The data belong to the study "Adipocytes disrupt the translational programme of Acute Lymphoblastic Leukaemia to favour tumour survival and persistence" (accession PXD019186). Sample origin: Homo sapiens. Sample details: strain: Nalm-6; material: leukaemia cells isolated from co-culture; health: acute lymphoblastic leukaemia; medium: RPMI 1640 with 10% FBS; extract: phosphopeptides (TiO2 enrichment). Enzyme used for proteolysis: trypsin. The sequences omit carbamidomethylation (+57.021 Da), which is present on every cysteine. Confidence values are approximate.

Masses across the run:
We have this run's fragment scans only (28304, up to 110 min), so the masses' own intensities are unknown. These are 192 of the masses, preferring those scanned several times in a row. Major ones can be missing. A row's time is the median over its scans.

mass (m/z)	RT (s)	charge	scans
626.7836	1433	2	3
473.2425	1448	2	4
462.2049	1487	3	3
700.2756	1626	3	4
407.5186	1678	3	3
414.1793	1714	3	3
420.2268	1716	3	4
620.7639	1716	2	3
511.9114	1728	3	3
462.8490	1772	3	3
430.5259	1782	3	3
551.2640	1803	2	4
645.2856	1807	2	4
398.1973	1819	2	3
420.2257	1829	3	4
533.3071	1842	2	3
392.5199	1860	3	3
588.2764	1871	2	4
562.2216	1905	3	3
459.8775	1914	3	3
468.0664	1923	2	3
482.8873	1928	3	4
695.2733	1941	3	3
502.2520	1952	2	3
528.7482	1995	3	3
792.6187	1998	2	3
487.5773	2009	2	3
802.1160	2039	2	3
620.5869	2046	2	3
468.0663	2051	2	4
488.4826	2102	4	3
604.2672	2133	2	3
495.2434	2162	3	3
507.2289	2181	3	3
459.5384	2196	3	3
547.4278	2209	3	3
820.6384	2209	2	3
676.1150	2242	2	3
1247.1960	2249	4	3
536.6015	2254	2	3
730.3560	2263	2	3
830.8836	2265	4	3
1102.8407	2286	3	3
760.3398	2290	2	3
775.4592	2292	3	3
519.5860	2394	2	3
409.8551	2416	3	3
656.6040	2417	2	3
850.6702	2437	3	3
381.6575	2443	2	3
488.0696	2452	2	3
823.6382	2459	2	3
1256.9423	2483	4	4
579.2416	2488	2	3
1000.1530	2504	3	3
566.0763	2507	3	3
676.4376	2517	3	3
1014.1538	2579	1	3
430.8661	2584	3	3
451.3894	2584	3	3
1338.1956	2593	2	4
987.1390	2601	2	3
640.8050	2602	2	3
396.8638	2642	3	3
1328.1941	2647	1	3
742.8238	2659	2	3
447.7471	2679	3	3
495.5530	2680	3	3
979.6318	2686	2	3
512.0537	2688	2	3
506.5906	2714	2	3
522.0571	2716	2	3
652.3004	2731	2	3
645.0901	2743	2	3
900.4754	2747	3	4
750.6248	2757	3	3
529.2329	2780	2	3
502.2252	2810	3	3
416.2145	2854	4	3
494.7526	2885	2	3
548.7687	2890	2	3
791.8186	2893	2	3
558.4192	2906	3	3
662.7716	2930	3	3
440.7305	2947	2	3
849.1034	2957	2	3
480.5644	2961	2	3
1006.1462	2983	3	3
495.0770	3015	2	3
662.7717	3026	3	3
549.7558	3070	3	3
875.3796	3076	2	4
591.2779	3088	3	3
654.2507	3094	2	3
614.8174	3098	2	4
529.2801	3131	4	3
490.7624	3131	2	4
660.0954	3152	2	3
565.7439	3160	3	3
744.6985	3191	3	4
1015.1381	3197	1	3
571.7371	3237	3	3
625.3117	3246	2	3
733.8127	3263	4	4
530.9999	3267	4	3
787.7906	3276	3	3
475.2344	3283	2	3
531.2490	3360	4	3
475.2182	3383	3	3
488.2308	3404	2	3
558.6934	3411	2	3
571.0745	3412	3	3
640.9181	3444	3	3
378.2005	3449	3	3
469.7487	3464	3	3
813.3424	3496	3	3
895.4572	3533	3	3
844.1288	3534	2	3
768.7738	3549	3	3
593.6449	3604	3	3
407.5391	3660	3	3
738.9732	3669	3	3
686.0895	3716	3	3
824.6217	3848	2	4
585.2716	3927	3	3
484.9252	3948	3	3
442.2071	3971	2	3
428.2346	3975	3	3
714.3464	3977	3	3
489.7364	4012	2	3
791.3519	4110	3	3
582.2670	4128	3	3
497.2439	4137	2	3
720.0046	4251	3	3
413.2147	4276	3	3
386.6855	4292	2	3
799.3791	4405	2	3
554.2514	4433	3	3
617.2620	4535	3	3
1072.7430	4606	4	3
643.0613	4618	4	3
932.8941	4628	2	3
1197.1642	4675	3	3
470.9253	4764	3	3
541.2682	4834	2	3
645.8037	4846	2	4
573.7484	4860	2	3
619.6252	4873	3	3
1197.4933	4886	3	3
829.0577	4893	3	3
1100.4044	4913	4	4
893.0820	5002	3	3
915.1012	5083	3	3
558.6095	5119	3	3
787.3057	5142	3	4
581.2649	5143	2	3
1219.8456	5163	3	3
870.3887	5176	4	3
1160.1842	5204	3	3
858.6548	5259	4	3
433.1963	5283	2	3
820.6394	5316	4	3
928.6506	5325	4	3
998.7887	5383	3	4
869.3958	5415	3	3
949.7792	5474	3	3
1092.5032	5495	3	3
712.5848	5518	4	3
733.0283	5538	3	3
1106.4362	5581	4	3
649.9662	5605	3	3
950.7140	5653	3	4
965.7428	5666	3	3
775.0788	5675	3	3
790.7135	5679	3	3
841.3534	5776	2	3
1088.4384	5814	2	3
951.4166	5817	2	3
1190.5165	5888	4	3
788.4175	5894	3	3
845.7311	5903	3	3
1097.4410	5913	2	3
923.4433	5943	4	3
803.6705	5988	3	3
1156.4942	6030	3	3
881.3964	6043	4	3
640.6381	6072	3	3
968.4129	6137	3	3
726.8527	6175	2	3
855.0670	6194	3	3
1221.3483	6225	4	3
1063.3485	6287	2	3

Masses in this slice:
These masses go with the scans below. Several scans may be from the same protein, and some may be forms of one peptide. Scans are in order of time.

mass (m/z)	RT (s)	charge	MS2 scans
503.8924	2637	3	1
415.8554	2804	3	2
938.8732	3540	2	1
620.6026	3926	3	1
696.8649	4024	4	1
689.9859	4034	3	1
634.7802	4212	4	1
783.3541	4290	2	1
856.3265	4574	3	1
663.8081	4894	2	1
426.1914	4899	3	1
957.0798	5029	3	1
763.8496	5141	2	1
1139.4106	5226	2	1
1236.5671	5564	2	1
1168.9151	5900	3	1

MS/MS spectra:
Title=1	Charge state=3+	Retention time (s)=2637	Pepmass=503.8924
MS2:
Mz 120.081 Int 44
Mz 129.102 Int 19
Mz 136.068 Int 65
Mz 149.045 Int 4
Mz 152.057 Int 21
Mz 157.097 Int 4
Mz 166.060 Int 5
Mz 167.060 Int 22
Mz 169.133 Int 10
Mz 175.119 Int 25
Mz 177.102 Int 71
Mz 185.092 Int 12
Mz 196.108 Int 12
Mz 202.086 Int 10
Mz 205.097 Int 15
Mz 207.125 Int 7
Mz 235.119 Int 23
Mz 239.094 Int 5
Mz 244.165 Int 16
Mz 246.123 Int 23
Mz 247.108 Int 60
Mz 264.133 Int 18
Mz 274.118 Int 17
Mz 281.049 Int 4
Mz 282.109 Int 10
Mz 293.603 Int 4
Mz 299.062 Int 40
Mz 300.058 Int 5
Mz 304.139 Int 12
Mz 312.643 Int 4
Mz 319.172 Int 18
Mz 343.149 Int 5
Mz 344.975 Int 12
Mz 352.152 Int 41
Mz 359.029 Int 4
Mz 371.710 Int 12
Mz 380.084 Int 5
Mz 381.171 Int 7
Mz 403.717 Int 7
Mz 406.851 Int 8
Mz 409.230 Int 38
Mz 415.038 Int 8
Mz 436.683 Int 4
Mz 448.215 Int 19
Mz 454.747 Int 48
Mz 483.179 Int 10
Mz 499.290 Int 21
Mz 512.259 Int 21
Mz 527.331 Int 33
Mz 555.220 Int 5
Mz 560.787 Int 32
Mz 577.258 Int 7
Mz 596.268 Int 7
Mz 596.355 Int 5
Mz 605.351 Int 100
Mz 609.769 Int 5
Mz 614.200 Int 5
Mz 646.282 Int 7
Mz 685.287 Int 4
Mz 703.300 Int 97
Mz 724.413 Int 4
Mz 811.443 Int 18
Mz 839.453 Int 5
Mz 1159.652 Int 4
Assigned peaks: 175.119 y_1, 409.230 y_3, 605.351 y_5, 371.710 y_6^2+, 839.453 y_7, 609.769 y_10^2+, 406.851 y_10^3+, 454.747 y_8-H3PO4^2+, 512.259 y_9-H3PO4^2+, 560.787 y_10-H3PO4^2+, 274.118 b_2-H2O, 264.133 a_2, 380.084 int. PDS(ph), 614.200 int. PDS(ph)PH
Top candidate: QYPDS(ph)PHPVPHR - firm
Source protein: Regulation of nuclear pre-mRNA domain-containing protein 2 (RPRD2, Q5VT52)

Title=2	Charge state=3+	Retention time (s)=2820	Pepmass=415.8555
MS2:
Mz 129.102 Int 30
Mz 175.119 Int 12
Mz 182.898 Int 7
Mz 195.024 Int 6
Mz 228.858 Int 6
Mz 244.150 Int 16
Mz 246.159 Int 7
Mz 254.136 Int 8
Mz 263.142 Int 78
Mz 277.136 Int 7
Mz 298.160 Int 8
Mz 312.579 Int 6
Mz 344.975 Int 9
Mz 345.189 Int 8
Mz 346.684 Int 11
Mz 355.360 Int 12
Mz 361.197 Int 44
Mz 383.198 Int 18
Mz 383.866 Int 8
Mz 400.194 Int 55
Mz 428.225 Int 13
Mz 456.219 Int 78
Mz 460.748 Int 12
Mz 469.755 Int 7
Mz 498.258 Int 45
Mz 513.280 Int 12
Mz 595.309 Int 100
Assigned peaks: 175.119 y_1, 361.197 y_2, 498.258 y_3, 595.309 y_4, 298.160 y_4^2+, 346.684 y_5^2+, 456.219 b_4-H3PO4, 277.136 b_5-H3PO4^2+, 345.189 a_3, 383.198 precursor-H3PO4^3+
Top candidate: RSET(ph)PPHWR - fair or RS(ph)ETPPHWR - speculative
Same sequence; the site is what is uncertain.
Source protein: Peptidyl-prolyl cis-trans isomerase G (PPIG, Q13427)

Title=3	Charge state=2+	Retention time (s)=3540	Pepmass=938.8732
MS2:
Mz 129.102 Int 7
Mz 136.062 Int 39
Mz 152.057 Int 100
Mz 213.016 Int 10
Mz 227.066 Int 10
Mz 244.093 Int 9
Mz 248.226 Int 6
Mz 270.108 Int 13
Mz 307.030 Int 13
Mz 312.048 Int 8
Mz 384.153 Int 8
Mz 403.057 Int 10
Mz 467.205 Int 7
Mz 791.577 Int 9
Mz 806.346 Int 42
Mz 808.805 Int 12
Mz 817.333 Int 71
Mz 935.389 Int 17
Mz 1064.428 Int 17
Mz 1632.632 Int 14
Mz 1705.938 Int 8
Assigned peaks: 806.346 y_10, 935.389 y_11, 1064.428 y_12, 817.333 y_17^2+, 244.093 b_2, 129.102 y_1-H2O, 227.066 b_2-NH3, 270.108 int. DPG, 384.153 int. PGDN
Top candidate: QDPGDNWEEGGGGGGGMEK - tentative
Source protein: Protein CDV3 homolog (CDV3, Q9UKY7), if the peptide is right

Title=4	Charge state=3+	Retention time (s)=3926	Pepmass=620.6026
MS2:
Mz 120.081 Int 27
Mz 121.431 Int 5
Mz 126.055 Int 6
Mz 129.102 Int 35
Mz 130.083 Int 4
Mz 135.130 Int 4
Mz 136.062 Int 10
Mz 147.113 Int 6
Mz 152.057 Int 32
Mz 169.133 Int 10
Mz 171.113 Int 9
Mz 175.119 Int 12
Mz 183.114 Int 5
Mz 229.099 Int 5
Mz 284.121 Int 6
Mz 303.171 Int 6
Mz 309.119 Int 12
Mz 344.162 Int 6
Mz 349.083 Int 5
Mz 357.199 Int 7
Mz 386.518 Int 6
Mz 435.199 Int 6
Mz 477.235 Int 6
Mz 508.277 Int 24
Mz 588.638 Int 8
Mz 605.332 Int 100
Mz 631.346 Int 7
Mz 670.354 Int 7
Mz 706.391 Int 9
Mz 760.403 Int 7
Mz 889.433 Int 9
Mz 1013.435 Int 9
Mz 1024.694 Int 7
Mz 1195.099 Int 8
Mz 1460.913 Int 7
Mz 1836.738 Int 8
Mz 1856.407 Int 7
Assigned peaks: 147.113 y_1, 508.277 y_4, 605.332 y_5, 303.171 y_5^2+, 171.113 b_2, 129.102 y_1-H2O
Top candidate: VATLNSEEES(ph)DPPTYK - tentative or VATLNS(ph)EEESDPPTYK - speculative or VAT(ph)LNSEEESDPPTYK - speculative
Same sequence; the site is what is uncertain.
Source protein: Vigilin (HDLBP, Q00341)

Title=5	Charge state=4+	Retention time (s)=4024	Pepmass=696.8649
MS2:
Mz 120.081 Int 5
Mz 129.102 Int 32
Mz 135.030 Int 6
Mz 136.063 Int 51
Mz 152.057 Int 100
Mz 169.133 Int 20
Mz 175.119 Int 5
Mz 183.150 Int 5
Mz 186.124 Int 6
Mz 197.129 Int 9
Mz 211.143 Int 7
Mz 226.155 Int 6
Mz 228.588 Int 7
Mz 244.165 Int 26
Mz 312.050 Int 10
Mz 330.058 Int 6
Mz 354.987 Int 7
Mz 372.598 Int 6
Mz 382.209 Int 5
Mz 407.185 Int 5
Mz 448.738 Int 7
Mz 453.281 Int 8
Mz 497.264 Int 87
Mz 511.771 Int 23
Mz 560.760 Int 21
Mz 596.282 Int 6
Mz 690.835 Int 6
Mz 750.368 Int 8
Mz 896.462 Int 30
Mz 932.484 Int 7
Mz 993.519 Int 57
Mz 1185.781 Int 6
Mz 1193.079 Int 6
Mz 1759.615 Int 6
Assigned peaks: 244.165 y_2, 896.462 y_8, 448.738 y_8^2+, 993.519 y_9, 497.264 y_9^2+, 211.143 b_2, 129.102 y_1-H2O, 226.155 y_2-H2O, 183.150 a_2, 382.209 int. PVNA, 453.281 int. PGLGK, 596.282 int. PCLQP
Top candidate: IPVNAVRPHTSS(ph)PGLGKPPGPCLQPK - tentative or IPVNAVRPHTS(ph)SPGLGKPPGPCLQPK - speculative or IPVNAVRPHT(ph)SSPGLGKPPGPCLQPK - speculative
Same sequence; the site is what is uncertain.
Source protein: Mediator of RNA polymerase II transcription subunit 26 (MED26, O95402), if the peptide is right

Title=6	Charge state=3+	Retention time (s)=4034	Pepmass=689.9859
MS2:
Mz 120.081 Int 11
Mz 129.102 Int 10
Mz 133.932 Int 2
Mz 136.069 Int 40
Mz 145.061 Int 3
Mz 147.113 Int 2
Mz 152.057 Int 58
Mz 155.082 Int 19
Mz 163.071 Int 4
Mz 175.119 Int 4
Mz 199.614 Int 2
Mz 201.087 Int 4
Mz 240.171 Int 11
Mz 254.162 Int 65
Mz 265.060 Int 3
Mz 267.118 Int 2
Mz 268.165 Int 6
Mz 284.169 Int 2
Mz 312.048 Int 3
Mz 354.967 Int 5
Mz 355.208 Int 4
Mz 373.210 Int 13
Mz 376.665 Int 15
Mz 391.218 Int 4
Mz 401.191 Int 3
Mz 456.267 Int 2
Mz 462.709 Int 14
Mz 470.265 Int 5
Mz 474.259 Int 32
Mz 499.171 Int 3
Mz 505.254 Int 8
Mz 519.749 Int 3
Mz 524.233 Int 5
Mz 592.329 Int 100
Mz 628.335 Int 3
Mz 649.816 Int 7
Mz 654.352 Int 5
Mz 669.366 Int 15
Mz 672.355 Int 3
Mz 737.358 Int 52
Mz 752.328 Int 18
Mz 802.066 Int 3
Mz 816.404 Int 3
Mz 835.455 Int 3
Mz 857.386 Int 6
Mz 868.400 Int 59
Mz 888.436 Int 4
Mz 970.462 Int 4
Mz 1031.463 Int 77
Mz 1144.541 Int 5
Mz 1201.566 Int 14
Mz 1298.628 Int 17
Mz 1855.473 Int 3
Assigned peaks: 163.071 y_2, 524.233 y_5, 737.358 y_7, 868.400 y_8, 1031.463 y_9, 1144.541 y_10, 1201.566 y_11, 1298.628 y_12, 649.816 y_12^2+, 254.162 b_2, 391.218 b_3, 462.709 b_8^2+, 145.061 y_2-H2O, 373.210 b_3-H2O, 474.259 b_4-H3PO4, 672.355 b_6-H3PO4, 752.328 b_6-H2O, 376.665 b_6-H2O^2+, 470.265 b_9-H3PO4^2+, 155.082 int. PG, 268.165 int. PGI, 355.208 int. RPT
Top candidate: RPHT(ph)PTPGIYMGRPTYGS - firm
Source protein: Transformer-2 protein homolog beta (TRA2B, P62995)

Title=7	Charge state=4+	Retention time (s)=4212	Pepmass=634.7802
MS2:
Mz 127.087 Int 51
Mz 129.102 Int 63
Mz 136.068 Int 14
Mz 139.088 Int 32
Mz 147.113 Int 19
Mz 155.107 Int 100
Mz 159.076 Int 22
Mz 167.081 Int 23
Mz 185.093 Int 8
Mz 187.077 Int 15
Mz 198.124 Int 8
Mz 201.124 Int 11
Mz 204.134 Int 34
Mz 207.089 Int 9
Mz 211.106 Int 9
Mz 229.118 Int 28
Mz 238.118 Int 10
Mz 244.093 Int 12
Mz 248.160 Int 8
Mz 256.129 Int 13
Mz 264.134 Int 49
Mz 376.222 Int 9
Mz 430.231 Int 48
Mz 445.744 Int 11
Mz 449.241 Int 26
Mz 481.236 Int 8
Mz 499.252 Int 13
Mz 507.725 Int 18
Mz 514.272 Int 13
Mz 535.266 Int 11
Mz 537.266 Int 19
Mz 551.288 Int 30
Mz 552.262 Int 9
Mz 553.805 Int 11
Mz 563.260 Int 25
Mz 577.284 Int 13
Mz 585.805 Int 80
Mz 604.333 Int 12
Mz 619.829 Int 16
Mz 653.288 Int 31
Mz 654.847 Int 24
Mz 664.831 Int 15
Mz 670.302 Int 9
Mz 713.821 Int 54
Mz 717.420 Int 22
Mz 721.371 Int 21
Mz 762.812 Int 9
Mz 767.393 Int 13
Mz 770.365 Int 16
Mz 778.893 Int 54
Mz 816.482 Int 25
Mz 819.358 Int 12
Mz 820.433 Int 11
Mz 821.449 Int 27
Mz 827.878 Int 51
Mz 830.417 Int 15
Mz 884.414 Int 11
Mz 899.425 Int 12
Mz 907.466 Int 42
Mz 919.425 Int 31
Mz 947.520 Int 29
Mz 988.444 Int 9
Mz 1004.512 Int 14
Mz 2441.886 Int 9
Assigned peaks: 147.113 y_1, 204.134 y_2, 430.231 y_4, 919.425 y_8, 762.812 y_13^2+, 819.358 y_14^2+, 256.129 b_3, 899.425 b_10, 129.102 y_1-H2O, 499.252 y_5-H3PO4, 821.449 y_8-H3PO4, 988.444 y_9-H3PO4, 563.260 y_10-H3PO4^2+, 670.302 y_12-H3PO4^2+, 713.821 y_13-H3PO4^2+, 770.365 y_14-H3PO4^2+, 827.878 y_15-H3PO4^2+, 884.414 y_16-H3PO4^2+, 238.118 b_3-H2O, 653.288 b_8-H2O, 127.087 a_2, 244.093 int. GEG
Top candidate: GPTTGEGALDLSDVHS(ph)PPKS(ph)PEGK - firm
Source protein: Centrosomal protein 43 (CEP43, O95684)

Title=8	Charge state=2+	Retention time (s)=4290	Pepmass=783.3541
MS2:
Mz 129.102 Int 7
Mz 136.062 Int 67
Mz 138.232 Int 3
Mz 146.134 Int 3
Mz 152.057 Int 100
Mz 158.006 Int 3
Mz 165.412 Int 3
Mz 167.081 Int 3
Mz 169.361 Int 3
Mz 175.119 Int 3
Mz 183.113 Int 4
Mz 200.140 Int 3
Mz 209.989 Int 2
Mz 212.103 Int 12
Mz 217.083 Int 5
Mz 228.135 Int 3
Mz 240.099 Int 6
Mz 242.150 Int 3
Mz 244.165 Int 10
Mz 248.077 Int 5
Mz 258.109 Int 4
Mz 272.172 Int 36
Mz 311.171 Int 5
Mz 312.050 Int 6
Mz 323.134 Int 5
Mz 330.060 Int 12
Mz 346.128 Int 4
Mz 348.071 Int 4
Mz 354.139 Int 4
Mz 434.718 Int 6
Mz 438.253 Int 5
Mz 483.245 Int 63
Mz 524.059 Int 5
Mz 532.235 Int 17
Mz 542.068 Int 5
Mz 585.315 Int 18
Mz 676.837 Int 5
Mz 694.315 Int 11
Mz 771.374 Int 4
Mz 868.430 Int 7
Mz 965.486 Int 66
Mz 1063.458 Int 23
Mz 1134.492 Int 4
Assigned peaks: 175.119 y_1, 272.172 y_2, 1063.458 y_9, 532.235 y_9^2+, 1134.492 y_10, 585.315 y_5-H3PO4, 771.374 y_7-H3PO4, 868.430 y_8-H3PO4, 434.718 y_8-H3PO4^2+, 965.486 y_9-H3PO4, 483.245 y_9-H3PO4^2+, 183.113 b_2-H2O
Top candidate: LSSSGAPPADFPS(ph)PR - firm
Source protein: DNA helicase B (HELB, Q8NG08)

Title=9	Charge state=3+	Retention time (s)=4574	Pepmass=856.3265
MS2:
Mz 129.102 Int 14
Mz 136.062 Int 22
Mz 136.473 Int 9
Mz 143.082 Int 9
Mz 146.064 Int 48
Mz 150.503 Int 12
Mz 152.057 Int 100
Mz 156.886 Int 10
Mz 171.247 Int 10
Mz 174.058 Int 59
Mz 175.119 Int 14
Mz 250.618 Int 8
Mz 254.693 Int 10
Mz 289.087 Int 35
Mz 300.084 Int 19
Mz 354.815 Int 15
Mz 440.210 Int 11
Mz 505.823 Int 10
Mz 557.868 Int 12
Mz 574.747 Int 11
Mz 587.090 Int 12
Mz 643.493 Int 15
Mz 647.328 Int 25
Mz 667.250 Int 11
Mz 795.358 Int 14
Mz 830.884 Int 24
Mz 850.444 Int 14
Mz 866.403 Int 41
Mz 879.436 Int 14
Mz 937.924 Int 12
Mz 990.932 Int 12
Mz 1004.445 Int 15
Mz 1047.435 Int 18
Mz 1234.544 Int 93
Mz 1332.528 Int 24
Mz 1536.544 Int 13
Assigned peaks: 175.119 y_1, 647.328 y_5, 1332.528 y_10, 174.058 b_1, 289.087 b_2, 440.210 y_7-H3PO4^2+, 1234.544 y_10-H3PO4, 795.358 y_13-H3PO4^2+, 830.884 y_14-H3PO4^2+, 866.403 y_15-H3PO4^2+, 1047.435 y_18-H3PO4^2+, 146.064 a_1, 143.082 int. AA
Top candidate: (ac)-MDSDSCAAAFHPEEYS(ph)PSCKR - fair
Source protein: PHD finger protein 13 (PHF13, Q86YI8), if the peptide is right

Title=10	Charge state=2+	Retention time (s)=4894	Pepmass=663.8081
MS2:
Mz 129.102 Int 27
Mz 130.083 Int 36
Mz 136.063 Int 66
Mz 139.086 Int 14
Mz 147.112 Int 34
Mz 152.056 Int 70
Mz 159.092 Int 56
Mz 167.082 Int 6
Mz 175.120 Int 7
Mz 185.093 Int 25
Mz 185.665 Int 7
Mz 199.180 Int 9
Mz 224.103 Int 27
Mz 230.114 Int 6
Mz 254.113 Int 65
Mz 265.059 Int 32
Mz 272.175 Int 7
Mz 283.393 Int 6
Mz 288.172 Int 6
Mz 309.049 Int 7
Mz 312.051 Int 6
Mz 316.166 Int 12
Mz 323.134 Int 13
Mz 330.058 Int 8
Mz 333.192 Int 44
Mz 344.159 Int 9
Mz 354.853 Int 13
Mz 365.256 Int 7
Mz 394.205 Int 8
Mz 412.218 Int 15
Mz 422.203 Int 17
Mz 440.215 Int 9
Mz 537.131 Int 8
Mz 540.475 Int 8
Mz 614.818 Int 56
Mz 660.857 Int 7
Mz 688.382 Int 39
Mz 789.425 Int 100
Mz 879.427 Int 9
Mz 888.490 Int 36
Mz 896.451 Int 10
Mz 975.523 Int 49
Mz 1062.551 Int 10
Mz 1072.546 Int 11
Assigned peaks: 147.112 y_1, 333.192 y_2, 688.382 y_6, 789.425 y_7, 888.490 y_8, 975.523 y_9, 1062.551 y_10, 265.059 b_2, 129.102 y_1-H2O, 316.166 y_2-NH3, 167.082 b_2-H3PO4, 254.113 b_3-H3PO4, 440.215 b_5-H3PO4, 896.451 b_10-H3PO4, 614.818 precursor-H3PO4^2+, 185.093 int. PS, 344.159 int. TGNA, 159.092 immonium W
Top candidate: S(ph)PSSVTGNALWK - firm
Source protein: Telomeric repeat-binding factor 2-interacting protein 1 (TERF2IP, Q9NYB0)

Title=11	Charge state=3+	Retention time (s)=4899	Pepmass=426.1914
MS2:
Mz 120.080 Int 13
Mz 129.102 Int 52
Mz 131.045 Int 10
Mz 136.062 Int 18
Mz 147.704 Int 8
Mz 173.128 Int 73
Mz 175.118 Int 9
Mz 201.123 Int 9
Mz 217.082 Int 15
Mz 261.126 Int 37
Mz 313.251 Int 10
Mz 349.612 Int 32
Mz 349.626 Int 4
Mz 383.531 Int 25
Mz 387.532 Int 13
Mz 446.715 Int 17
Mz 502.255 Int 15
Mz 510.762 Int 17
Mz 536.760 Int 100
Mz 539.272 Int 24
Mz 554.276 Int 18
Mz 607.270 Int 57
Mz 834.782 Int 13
Assigned peaks: -
Top candidate: not identified

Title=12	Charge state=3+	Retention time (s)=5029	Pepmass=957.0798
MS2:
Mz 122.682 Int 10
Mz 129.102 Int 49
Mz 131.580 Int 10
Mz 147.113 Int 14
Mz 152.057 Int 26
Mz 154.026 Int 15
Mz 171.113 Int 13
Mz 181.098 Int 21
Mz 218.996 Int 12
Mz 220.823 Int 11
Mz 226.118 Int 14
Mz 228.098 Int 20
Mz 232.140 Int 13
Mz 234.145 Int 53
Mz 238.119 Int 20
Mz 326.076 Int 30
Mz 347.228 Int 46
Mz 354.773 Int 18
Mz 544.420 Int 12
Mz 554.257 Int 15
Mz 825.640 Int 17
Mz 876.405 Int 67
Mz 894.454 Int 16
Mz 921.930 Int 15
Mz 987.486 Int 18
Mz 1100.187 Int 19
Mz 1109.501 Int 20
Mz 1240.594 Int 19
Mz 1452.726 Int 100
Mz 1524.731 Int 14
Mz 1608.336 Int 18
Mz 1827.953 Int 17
Assigned peaks: 147.113 y_1, 234.145 y_2, 347.228 y_3, 894.454 y_8, 1452.726 y_14, 1109.501 y_20^2+, 326.076 b_3, 129.102 y_1-H2O, 228.098 b_3-H3PO4, 554.257 b_6-H3PO4
Top candidate: SGT(ph)PTQDEMM(ox)DKPTSSSVDTMSLLSK - tentative or S(ph)GTPTQDEMM(ox)DKPTSSSVDTMSLLSK - speculative or S(ph)GTPTQDEM(ox)MDKPTSSSVDTMSLLSK - speculative
Same sequence; the site is what is uncertain.
Source protein: Regulation of nuclear pre-mRNA domain-containing protein 2 (RPRD2, Q5VT52)

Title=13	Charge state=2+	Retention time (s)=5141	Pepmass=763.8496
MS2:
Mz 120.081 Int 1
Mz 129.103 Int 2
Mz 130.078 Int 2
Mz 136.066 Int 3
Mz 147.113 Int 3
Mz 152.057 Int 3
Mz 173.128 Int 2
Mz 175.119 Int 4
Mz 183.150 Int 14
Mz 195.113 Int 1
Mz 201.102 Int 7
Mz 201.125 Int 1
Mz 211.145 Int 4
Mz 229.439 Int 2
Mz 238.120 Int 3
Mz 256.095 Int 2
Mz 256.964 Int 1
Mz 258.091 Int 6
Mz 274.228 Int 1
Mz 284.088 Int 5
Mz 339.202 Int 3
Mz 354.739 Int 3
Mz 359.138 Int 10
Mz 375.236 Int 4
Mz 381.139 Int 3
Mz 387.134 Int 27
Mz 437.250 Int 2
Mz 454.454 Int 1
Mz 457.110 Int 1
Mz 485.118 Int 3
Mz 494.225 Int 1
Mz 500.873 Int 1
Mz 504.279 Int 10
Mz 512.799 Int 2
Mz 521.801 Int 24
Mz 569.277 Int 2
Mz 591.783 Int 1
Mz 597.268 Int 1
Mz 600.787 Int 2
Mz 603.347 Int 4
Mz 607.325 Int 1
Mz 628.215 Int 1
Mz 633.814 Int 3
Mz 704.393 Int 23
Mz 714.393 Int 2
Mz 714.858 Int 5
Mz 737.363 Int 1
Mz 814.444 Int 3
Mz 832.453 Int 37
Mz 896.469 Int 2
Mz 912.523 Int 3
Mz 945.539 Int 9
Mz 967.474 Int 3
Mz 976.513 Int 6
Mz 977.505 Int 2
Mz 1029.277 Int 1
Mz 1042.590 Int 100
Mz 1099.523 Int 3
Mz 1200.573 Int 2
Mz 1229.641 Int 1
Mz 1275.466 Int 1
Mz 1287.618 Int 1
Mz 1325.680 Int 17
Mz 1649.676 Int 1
Assigned peaks: 175.119 y_1, 375.236 y_3, 504.279 y_4, 603.347 y_5, 704.393 y_6, 832.453 y_7, 945.539 y_8, 1042.590 y_9, 521.801 y_9^2+, 814.444 y_7-H2O, 512.799 y_9-H2O^2+, 258.091 b_3-H3PO4, 387.134 b_4-H3PO4, 597.268 b_6-H3PO4, 714.858 precursor-H3PO4^2+, 173.128 int. TV-CO, 183.150 int. PI-CO, 201.125 int. TV, 211.145 int. PI, 339.202 int. PIQ
Top candidate: MS(ph)GEPIQTVESIR - firm
Source protein: Regulation of nuclear pre-mRNA domain-containing protein 2 (RPRD2, Q5VT52)

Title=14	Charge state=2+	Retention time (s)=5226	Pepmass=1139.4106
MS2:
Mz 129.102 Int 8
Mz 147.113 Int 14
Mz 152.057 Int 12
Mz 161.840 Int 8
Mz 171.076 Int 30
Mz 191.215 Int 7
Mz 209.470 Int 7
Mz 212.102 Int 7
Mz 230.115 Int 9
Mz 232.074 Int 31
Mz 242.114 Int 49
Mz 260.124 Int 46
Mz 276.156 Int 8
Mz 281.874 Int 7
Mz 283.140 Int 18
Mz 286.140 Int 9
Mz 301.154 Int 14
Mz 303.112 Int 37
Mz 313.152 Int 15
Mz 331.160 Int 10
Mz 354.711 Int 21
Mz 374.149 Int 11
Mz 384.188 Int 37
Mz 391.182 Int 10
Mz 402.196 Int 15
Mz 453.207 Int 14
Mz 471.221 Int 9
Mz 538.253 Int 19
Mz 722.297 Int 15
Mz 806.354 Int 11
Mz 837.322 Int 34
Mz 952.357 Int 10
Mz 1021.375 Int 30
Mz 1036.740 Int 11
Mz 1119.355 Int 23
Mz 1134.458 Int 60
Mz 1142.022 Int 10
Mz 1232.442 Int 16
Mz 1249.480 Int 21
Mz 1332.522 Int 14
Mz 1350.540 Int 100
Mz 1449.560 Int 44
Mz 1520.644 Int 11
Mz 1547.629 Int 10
Assigned peaks: 147.113 y_1, 276.156 y_2, 391.182 y_3, 538.253 y_4, 260.124 b_3, 331.160 b_4, 402.196 b_5, 129.102 y_1-H2O, 722.297 y_6-H3PO4, 837.322 y_7-H3PO4, 952.357 y_8-H3PO4, 1119.355 y_9-H3PO4, 1232.442 y_10-H3PO4, 171.076 b_2-H2O, 242.114 b_3-H2O, 313.152 b_4-H2O, 384.188 b_5-H2O, 212.102 int. SAA-H2O, 230.115 int. SAA, 232.074 int. AC, 303.112 int. AAC, 374.149 int. AAAC
Top candidate: TSAAACAVTDLS(ph)DDS(ph)DFDEK - good
Source protein: Something about silencing protein 10 (UTP3, Q9NQZ2)

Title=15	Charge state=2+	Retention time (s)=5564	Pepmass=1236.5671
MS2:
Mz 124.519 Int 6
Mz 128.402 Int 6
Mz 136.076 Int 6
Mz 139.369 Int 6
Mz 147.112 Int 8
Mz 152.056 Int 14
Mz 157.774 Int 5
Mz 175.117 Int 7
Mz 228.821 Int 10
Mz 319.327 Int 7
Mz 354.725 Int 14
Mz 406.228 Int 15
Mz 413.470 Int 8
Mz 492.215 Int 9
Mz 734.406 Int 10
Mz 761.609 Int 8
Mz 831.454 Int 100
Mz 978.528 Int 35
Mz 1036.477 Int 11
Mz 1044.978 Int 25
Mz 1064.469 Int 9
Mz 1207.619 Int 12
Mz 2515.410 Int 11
Assigned peaks: 147.112 y_1, 406.228 y_4, 734.406 y_7, 831.454 y_8, 978.528 y_9, 1207.619 y_11, 1044.978 y_18^2+, 1036.477 y_18-NH3^2+, 1064.469 y_19-H2O^2+, 136.076 immonium Y
Top candidate: TPQGPPEIYS(ph)DTQFPSLQSTAK - tentative or TPQGPPEIY(ph)SDTQFPSLQSTAK - speculative
Same sequence; the site is what is uncertain.
Source protein: Protein CDV3 homolog (CDV3, Q9UKY7), if the peptide is right

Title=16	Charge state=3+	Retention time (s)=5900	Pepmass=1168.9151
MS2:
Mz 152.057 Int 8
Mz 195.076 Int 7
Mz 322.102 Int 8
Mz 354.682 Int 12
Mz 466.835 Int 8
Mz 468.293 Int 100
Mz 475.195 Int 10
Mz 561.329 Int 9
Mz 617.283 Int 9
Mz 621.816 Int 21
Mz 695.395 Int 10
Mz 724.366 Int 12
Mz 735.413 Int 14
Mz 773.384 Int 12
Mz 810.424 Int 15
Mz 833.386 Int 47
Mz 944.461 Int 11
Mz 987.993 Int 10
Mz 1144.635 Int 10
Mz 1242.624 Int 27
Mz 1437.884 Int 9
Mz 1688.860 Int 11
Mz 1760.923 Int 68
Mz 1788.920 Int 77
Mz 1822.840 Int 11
Assigned peaks: 468.293 y_4, 833.386 y_7, 1242.624 y_11, 621.816 y_11^2+, 1788.920 b_18, 735.413 y_7-H3PO4, 1760.923 a_18, 475.195 int. PS(ph)PL
Top candidate: GSVPSPSPRPQALDATQVPS(ph)PLPLAQPST(ph)PPVR - speculative or GSVPSPSPRPQALDATQVPS(ph)PLPLAQPS(ph)TPPVR - speculative or GSVPS(ph)PSPRPQALDATQVPSPLPLAQPST(ph)PPVR - speculative
Same sequence; the site is what is uncertain.
Source protein: Mediator of RNA polymerase II transcription subunit 26 (MED26, O95402), if the peptide is right

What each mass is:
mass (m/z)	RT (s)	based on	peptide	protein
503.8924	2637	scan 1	QYPDS(ph)PHPVPHR	RPRD2
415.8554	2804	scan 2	RSET(ph)PPHWR (site uncertain)	PPIG
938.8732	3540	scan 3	QDPGDNWEEGGGGGGGMEK (uncertain)	CDV3, if the peptide is right
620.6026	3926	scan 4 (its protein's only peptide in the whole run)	VATLNSEEES(ph)DPPTYK (site uncertain)	HDLBP (rests on one peptide)
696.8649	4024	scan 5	IPVNAVRPHTSS(ph)PGLGKPPGPCLQPK (only a guess)	MED26, if the peptide is right
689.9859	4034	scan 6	RPHT(ph)PTPGIYMGRPTYGS	TRA2B
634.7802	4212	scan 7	GPTTGEGALDLSDVHS(ph)PPKS(ph)PEGK	CEP43
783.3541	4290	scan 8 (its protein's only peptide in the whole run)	LSSSGAPPADFPS(ph)PR	HELB (rests on one peptide)
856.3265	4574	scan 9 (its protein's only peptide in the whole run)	(ac)-MDSDSCAAAFHPEEYS(ph)PSCKR (uncertain)	PHF13, if the peptide is right (rests on one peptide)
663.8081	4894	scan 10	S(ph)PSSVTGNALWK	TERF2IP
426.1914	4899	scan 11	not assigned	-
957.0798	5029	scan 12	SGT(ph)PTQDEMM(ox)DKPTSSSVDTMSLLSK (site uncertain)	RPRD2
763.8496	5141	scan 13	MS(ph)GEPIQTVESIR	RPRD2
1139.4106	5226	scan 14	TSAAACAVTDLS(ph)DDS(ph)DFDEK	UTP3
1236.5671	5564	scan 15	TPQGPPEIYS(ph)DTQFPSLQSTAK (uncertain)	CDV3, if the peptide is right
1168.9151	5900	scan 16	GSVPSPSPRPQALDATQVPS(ph)PLPLAQPST(ph)PPVR (only a guess)	MED26, if the peptide is right

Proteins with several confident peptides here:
- Scans 1, 12 and 13: 3 peptides of Regulation of nuclear pre-mRNA domain-containing protein 2 (RPRD2, Q5VT52). These scans cover residues 730-755, 961-972 and 1098-1110 of its 1461 residues.